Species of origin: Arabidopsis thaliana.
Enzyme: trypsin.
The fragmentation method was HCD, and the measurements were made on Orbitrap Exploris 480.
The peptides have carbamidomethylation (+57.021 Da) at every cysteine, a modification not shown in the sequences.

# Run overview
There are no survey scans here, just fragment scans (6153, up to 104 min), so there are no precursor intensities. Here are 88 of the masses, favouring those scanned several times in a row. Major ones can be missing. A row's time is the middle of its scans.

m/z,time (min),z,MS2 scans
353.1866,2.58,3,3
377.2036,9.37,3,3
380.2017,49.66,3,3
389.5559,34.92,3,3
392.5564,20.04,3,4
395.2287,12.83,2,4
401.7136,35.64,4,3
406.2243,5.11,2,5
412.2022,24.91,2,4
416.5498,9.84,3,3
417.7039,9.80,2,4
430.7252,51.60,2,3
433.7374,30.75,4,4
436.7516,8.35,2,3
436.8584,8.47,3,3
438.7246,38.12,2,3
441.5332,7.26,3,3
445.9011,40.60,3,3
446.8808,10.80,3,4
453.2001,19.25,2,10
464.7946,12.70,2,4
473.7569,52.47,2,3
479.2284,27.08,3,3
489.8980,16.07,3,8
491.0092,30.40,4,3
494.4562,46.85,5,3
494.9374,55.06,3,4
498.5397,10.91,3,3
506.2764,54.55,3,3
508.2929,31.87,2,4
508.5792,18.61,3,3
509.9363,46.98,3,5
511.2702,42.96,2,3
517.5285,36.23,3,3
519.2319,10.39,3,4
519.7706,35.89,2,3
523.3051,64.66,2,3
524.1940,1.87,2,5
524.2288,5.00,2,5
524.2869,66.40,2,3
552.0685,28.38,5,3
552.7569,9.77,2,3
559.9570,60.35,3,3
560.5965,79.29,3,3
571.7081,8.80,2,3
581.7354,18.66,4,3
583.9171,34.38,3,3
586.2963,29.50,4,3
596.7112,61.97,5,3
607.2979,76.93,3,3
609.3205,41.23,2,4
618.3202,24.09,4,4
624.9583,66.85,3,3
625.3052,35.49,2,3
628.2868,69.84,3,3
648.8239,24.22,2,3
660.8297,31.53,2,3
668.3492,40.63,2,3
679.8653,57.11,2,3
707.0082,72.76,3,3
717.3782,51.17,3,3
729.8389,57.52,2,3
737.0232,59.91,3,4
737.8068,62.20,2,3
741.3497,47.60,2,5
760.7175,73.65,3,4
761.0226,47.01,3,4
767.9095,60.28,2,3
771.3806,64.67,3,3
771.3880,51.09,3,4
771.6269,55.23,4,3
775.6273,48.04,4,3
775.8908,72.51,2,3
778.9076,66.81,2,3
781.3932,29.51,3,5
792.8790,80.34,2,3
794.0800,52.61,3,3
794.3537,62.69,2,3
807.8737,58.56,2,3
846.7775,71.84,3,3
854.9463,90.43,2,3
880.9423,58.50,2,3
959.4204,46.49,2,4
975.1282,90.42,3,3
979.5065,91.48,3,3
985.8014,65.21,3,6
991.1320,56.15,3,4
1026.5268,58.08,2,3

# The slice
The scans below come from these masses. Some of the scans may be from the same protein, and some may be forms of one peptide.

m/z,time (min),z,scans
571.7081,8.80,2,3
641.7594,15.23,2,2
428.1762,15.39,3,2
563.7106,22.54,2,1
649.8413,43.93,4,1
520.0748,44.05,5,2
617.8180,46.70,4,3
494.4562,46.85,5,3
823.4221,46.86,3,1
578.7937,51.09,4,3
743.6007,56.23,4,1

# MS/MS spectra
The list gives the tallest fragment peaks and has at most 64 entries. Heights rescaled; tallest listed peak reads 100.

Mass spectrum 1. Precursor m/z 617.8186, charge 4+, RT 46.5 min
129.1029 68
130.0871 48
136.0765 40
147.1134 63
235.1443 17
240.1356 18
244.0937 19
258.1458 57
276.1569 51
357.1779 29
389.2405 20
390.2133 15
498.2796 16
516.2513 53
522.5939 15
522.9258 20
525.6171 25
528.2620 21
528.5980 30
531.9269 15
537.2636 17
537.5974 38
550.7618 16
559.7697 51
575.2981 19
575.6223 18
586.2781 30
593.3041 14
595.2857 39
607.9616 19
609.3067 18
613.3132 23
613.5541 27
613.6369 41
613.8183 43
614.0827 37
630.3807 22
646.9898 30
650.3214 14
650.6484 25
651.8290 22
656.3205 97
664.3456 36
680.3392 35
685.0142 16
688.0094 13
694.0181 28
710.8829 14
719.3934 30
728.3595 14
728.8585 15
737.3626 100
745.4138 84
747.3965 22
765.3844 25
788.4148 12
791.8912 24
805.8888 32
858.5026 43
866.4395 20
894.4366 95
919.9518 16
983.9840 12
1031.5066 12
Peak identities:
ion	m/z
y1-H2O	129.1029
y1-NH3	130.0871
Imm-Y	136.0765
y1	147.1134
int. DQ	244.0937
y2-H2O	258.1458
y2	276.1569
int. IDQ	357.1779
y3	389.2405
y8²⁺	498.2796
b9²⁺	516.2513
y14³⁺	525.6171
b15³⁺	537.5974
b10-H2O²⁺	550.7618
b10²⁺	559.7697
b16³⁺	575.2981
b11-H2O²⁺	586.2781
b5	593.3041
b11²⁺	595.2857
p-H2O⁴⁺	613.3132
b17³⁺	613.6369
y5	630.3807
b12²⁺	651.8290
b18³⁺	656.3205
b6	664.3456
b13²⁺	680.3392
b19³⁺	694.0181
y13-NH3²⁺	710.8829
y13²⁺	719.3934
b14-H2O²⁺	728.3595
b14-NH3²⁺	728.8585
b14²⁺	737.3626
y6	745.4138
b7	765.3844
b15²⁺	805.8888
y7	858.5026
a8	866.4395
b8	894.4366
b17²⁺	919.9518
b18²⁺	983.9840
b9	1031.5066
Best match: RYVSSATEHSAIGNHIDQLIEK
Estimated confidence: secure
Source protein: Two-component response regulator-like APRR5 (APRR5, Q6LA42)

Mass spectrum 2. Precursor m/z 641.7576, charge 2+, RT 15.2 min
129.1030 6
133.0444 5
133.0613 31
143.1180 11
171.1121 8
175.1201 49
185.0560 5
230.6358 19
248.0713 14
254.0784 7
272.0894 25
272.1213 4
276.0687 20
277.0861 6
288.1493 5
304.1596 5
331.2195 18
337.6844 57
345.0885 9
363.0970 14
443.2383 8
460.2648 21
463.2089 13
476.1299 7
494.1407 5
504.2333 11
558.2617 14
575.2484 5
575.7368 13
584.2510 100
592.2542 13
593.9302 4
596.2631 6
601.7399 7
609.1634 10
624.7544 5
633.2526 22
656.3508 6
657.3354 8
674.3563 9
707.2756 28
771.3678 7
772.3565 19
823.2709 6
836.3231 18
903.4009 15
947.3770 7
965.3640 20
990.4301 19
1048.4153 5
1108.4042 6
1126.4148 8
Peak identities:
ion	m/z
Imm-C(cam)	133.0444
y1	175.1201
a2	248.0713
b2	276.0687
y2	331.2195
y5²⁺	337.6844
b3-H2O	345.0885
b3	363.0970
y3-NH3	443.2383
y3	460.2648
b4-H2O	476.1299
b4	494.1407
y8²⁺	504.2333
y4-NH3	558.2617
y9-H2O²⁺	575.2484
y9-NH3²⁺	575.7368
y9²⁺	584.2510
b5	609.1634
p-NH3²⁺	633.2526
y5-H2O	656.3508
y5-NH3	657.3354
y5	674.3563
y6-H2O	771.3678
y6-NH3	772.3565
b7	823.2709
y7-NH3	903.4009
y8-NH3	990.4301
b9	1108.4042
Best match: DCSMDVDERR
Estimated confidence: secure
Source protein: Two-component response regulator-like APRR5 (APRR5, Q6LA42)

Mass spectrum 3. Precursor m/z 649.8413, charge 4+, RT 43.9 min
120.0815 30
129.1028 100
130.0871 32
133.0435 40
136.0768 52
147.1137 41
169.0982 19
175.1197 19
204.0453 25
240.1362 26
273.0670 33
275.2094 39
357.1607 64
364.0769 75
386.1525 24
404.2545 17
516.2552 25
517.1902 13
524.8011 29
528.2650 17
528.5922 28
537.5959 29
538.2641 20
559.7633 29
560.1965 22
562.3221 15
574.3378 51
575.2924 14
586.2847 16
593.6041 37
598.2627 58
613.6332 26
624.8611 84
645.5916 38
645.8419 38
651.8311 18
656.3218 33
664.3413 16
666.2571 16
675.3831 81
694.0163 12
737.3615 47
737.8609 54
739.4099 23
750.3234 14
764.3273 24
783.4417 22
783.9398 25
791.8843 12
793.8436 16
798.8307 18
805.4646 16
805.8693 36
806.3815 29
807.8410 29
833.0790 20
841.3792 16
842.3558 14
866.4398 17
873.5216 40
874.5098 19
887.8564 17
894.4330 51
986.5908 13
Against scan 1, this peptide measures about 128.09 Da heavier. The peaks in common include that scan's b12²⁺, b14²⁺, b15³⁺, b16³⁺, b17³⁺, b18³⁺, b19³⁺ and y1. Shifted by that mass, divided by the ion's charge: scan 1's y2 to 404.2545 (y3 here), y7 to 986.5908 (y8 here), y13²⁺ to 783.4417 (y14²⁺ here).
Peak identities:
ion	m/z
y1-H2O	129.1028
y1-NH3	130.0871
Imm-Y	136.0768
y1	147.1137
y2	275.2094
y3	404.2545
b9²⁺	516.2552
b15³⁺	537.5959
b10²⁺	559.7633
b16³⁺	575.2924
b11-H2O²⁺	586.2847
b17³⁺	613.6332
p-NH3⁴⁺	645.5916
p-NH3⁴⁺ iso1	645.8419
b12²⁺	651.8311
b18³⁺	656.3218
b6	664.3413
b19³⁺	694.0163
b14²⁺	737.3615
b14²⁺ iso1	737.8609
y14²⁺	783.4417
y14²⁺ iso1	783.9398
a8	866.4398
b8	894.4330
y8	986.5908
Best match: RYVSSATEHSAIGNHIDQLIEKK
Estimated confidence: secure
Source protein: Two-component response regulator-like APRR5 (APRR5, Q6LA42)

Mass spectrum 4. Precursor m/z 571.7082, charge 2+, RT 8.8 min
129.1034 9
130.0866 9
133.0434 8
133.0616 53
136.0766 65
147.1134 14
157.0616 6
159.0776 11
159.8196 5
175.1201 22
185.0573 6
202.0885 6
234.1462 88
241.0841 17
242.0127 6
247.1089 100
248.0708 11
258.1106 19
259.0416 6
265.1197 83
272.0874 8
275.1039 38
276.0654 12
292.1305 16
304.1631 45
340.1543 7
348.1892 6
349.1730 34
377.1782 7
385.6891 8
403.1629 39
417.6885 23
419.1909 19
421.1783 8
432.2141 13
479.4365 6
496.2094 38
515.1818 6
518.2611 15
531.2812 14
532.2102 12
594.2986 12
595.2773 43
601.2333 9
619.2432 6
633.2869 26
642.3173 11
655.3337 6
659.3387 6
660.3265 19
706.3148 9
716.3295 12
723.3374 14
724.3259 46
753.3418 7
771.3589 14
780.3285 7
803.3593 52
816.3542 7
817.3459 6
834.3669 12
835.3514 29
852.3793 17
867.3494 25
Peak identities:
ion	m/z
Imm-C(cam)	133.0434
y1	175.1201
a2	248.0708
b2	276.0654
y2	304.1631
y3	419.1909
y4	518.2611
y5	633.2869
y6-CH4SO	716.3295
y6	780.3285
y7-CH4SO	803.3593
y7	867.3494
Best match: DCSM[Oxidation]DVDER
Estimated confidence: probable
Source protein: Two-component response regulator-like APRR5 (APRR5, Q6LA42)

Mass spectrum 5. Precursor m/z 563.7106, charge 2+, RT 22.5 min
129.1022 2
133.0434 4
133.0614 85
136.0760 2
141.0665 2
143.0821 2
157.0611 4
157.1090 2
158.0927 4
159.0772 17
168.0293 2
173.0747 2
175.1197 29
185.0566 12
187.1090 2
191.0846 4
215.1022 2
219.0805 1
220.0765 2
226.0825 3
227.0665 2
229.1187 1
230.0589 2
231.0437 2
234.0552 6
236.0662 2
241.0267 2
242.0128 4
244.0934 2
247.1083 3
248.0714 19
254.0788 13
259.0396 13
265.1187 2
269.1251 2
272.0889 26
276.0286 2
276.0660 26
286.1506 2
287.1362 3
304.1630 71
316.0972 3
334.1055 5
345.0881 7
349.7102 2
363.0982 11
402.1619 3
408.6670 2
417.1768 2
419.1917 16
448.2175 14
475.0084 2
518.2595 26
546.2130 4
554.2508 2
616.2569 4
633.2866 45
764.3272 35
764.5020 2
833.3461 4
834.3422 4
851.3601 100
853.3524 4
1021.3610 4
Relative to scan 4, this peptide measures about 16.00 Da lighter. Shared peaks include scan 4's b2, y1, y2, y3, y4 and y5. Shifted by that mass: that scan's y6 to 764.3272, y7 to 851.3601.
Peak identities:
ion	m/z
Imm-C(cam)	133.0434
y1-H2O	157.1090
y1-NH3	158.0927
y1	175.1197
int. DV-CO	187.1090
int. SM-CO	191.0846
int. DV	215.1022
int. SM	219.0805
a2	248.0714
b2	276.0660
y2-H2O	286.1506
y2-NH3	287.1362
y2	304.1630
int. SMD-H2O	316.0972
int. SMD	334.1055
b3-H2O	345.0881
b3	363.0982
y3-NH3	402.1619
y7-H2O²⁺	417.1768
y3	419.1917
y4	518.2595
y5-NH3	616.2569
y5	633.2866
y6	764.3272
y7-H2O	833.3461
y7	851.3601
Best match: DCSMDVDER
Estimated confidence: secure
Source protein: Two-component response regulator-like APRR5 (APRR5, Q6LA42)

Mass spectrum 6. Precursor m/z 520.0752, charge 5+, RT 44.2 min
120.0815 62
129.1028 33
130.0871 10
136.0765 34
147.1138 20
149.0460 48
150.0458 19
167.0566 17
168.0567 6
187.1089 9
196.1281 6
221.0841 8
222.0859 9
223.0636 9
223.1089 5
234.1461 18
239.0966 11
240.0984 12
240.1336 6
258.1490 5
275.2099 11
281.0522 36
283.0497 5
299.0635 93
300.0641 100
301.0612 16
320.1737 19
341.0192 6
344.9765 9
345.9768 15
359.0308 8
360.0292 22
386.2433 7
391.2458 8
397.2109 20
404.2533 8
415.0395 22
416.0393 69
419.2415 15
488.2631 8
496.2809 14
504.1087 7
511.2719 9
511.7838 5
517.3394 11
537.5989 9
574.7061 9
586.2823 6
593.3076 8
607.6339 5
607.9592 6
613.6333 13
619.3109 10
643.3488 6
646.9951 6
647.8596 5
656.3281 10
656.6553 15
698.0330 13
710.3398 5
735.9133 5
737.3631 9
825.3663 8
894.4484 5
The same neutral mass as scan 3, at another charge and at about the same time. Recurring here: that scan's b8, b14²⁺, b15³⁺, b17³⁺, b18³⁺, y1, y2 and y3.
Peak identities:
ion	m/z
y1-H2O	129.1028
y1-NH3	130.0871
Imm-Y	136.0765
y1	147.1138
y2	275.2099
b2	320.1737
y3-H2O	386.2433
a3	391.2458
y3	404.2533
b3	419.2415
b4-H2O	488.2631
y4	517.3394
b15³⁺	537.5989
b11-H2O²⁺	586.2823
b5	593.3076
b17³⁺	613.6333
y11²⁺	647.8596
b18³⁺	656.3281
b14²⁺	737.3631
b8	894.4484
Best match: RYVSSATEHSAIGNHIDQLIEKK
Estimated confidence: secure
Source protein: Two-component response regulator-like APRR5 (APRR5, Q6LA42)

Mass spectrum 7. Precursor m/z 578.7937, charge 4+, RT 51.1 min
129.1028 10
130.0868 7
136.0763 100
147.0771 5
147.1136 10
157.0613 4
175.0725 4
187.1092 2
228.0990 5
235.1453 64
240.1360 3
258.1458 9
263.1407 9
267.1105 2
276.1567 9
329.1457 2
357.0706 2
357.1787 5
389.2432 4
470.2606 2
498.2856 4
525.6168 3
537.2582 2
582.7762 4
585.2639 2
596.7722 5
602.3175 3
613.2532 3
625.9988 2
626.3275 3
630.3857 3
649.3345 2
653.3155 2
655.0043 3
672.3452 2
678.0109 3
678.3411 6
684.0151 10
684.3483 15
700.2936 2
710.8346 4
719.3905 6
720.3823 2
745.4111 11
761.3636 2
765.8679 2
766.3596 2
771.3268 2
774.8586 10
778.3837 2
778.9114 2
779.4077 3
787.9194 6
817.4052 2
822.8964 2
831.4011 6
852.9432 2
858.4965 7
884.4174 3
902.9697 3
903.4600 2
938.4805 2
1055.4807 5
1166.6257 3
Compared with scan 1, this peptide measures about 156.10 Da lighter. The peaks in common include that scan's y2, y3, y5, y6, y7, y8²⁺, y13²⁺ and y14³⁺.
Peak identities:
ion	m/z
y1-H2O	129.1028
y1-NH3	130.0868
Imm-Y	136.0763
int. SS-CO	147.0771
y1	147.1136
int. SS-H2O	157.0613
int. SS	175.0725
int. VS	187.1092
a2	235.1453
y2-H2O	258.1458
b2	263.1407
int. EH	267.1105
y2	276.1567
int. IDQ	357.1787
y3	389.2432
int. IDQL	470.2606
y8²⁺	498.2856
y14³⁺	525.6168
y16³⁺	602.3175
y17³⁺	625.9988
y17³⁺ iso1	626.3275
y5	630.3857
y18³⁺	655.0043
y19³⁺	684.0151
y19³⁺ iso1	684.3483
y13²⁺	719.3905
y6	745.4111
y14-H2O²⁺	778.9114
y14-NH3²⁺	779.4077
y14²⁺	787.9194
y7	858.4965
y16²⁺	902.9697
y17²⁺	938.4805
y10	1166.6257
Best match: YVSSATEHSAIGNHIDQLIEK
Estimated confidence: secure
Source protein: Two-component response regulator-like APRR5 (APRR5, Q6LA42)

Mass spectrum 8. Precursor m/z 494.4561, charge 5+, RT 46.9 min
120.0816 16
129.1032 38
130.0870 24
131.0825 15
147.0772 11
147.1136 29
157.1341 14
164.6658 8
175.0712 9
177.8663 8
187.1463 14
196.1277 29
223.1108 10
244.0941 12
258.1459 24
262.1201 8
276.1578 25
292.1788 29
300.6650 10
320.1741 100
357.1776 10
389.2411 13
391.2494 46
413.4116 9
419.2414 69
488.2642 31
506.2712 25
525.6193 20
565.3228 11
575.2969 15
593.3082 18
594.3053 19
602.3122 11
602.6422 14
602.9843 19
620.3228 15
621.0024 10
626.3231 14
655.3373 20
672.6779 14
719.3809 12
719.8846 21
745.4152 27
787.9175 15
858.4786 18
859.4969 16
The same neutral mass as scan 1, in a different charge state and at about the same time. The peaks in common include that scan's b5, b16³⁺, y1, y2, y3, y6, y13²⁺ and y14³⁺.
Peak identities:
ion	m/z
y1-H2O	129.1032
y1-NH3	130.0870
int. SS-CO	147.0772
y1	147.1136
int. SS	175.0712
int. DQ	244.0941
y2-H2O	258.1459
y2	276.1578
a2	292.1788
b2	320.1741
int. IDQ	357.1776
y3	389.2411
a3	391.2494
b3	419.2414
b4-H2O	488.2642
b4	506.2712
y14³⁺	525.6193
b16³⁺	575.2969
b5	593.3082
y16³⁺	602.3122
y16³⁺ iso1	602.6422
y13²⁺	719.3809
y6	745.4152
y14²⁺	787.9175
y7	858.4786
Best match: RYVSSATEHSAIGNHIDQLIEK
Estimated confidence: secure
Source protein: Two-component response regulator-like APRR5 (APRR5, Q6LA42)

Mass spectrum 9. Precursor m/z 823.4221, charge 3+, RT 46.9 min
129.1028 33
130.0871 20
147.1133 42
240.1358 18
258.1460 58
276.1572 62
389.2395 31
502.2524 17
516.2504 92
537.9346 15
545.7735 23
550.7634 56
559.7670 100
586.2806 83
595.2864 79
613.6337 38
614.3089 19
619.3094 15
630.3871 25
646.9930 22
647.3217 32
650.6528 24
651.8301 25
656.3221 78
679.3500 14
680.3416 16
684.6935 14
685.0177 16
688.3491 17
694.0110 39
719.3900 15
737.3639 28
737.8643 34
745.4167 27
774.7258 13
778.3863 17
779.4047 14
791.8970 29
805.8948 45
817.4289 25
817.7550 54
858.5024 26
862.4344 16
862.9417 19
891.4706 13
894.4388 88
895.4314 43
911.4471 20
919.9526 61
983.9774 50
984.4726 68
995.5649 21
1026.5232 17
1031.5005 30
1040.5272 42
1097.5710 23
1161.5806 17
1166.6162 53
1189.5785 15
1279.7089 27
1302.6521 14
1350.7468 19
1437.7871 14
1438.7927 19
The same neutral mass as scan 8, at another charge and at about the same time. The peaks in common include scan 8's y1, y2, y3, y6 and y13²⁺.
Peak identities:
ion	m/z
y1-H2O	129.1028
y1-NH3	130.0871
y1	147.1133
y2-H2O	258.1460
y2	276.1572
y3	389.2395
b9²⁺	516.2504
b10-H2O²⁺	550.7634
b10²⁺	559.7670
b11-H2O²⁺	586.2806
b11²⁺	595.2864
y5	630.3871
b6-NH3	647.3217
b12²⁺	651.8301
b13²⁺	680.3416
y13²⁺	719.3900
b14²⁺	737.3639
b14²⁺ iso1	737.8643
y6	745.4167
y14-NH3²⁺	779.4047
b15²⁺	805.8948
p-H2O³⁺	817.4289
p-NH3³⁺	817.7550
y7	858.5024
b16²⁺	862.4344
b16²⁺ iso1	862.9417
b8	894.4388
b17-NH3²⁺	911.4471
b17²⁺	919.9526
b18²⁺	983.9774
b18²⁺ iso1	984.4726
y8	995.5649
b9	1031.5005
b19²⁺	1040.5272
b21²⁺	1161.5806
y10	1166.6162
b11	1189.5785
y11	1279.7089
b12	1302.6521
y12	1350.7468
y13	1437.7871
y13 iso1	1438.7927
Best match: RYVSSATEHSAIGNHIDQLIEK
Estimated confidence: secure
Source protein: Two-component response regulator-like APRR5 (APRR5, Q6LA42)

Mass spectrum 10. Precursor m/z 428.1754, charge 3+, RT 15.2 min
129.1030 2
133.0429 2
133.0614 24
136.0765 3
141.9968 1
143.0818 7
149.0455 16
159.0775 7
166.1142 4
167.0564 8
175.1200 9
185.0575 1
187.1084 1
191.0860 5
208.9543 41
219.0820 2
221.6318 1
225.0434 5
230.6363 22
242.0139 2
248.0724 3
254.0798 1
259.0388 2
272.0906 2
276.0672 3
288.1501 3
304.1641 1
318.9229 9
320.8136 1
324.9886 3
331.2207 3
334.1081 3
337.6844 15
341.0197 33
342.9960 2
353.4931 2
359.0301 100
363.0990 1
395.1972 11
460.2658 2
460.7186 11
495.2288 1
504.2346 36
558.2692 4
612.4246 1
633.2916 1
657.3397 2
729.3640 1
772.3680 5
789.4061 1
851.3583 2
The same neutral mass as scan 2, at another charge and at about the same time. Shared peaks include that scan's b2, b3, y1, y2, y3, y5²⁺ and y8²⁺.
Peak identities:
ion	m/z
Imm-C(cam)	133.0429
y2²⁺	166.1142
y1	175.1200
y3-H2O²⁺	221.6318
y3²⁺	230.6363
a2	248.0724
b2	276.0672
y4²⁺	288.1501
y2	331.2207
int. SMD	334.1081
y5²⁺	337.6844
b3	363.0990
y6²⁺	395.1972
y3	460.2658
y7²⁺	460.7186
y8-H2O²⁺	495.2288
y8²⁺	504.2346
y4-NH3	558.2692
y5-NH3	657.3397
y6-NH3	772.3680
Best match: DCSMDVDERR
Estimated confidence: secure
Source protein: Two-component response regulator-like APRR5 (APRR5, Q6LA42)

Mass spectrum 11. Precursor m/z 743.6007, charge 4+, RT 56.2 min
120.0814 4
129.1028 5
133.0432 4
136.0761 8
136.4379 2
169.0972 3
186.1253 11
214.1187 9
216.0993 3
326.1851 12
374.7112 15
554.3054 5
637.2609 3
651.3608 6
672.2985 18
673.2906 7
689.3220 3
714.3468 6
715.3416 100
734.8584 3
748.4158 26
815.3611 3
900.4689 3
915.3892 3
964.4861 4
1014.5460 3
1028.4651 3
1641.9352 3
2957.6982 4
Peak identities:
ion	m/z
Imm-Y	136.0761
a2	186.1253
b2	214.1187
y6²⁺	326.1851
y7²⁺	374.7112
y5	554.3054
y6	651.3608
y7	748.4158
b9	915.3892
y9	964.4861
b10	1028.4651
Best match: NVAASQDDNIVLM[Oxidation]NQYNTSEPPPNAPR
Estimated confidence: probable
Source protein: Two-component response regulator-like APRR5 (APRR5, Q6LA42)

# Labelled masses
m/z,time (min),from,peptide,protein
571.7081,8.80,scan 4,DCSM[Oxidation]DVDER,APRR5
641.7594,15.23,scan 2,DCSMDVDERR,APRR5
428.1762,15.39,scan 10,DCSMDVDERR,APRR5
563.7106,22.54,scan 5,DCSMDVDER,APRR5
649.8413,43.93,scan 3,RYVSSATEHSAIGNHIDQLIEKK,APRR5
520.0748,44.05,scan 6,RYVSSATEHSAIGNHIDQLIEKK,APRR5
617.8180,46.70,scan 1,RYVSSATEHSAIGNHIDQLIEK,APRR5
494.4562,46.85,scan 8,RYVSSATEHSAIGNHIDQLIEK,APRR5
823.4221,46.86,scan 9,RYVSSATEHSAIGNHIDQLIEK,APRR5
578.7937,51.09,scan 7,YVSSATEHSAIGNHIDQLIEK,APRR5
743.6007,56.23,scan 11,NVAASQDDNIVLM[Oxidation]NQYNTSEPPPNAPR,APRR5

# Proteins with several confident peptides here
- Scans 1, 2, 3, 4, 5, 6, 7, 8, 9, 10 and 11: 6 peptides of Two-component response regulator-like APRR5 (APRR5, Q6LA42). These scans cover residues 347-373 and 460-491 of its 558 residues.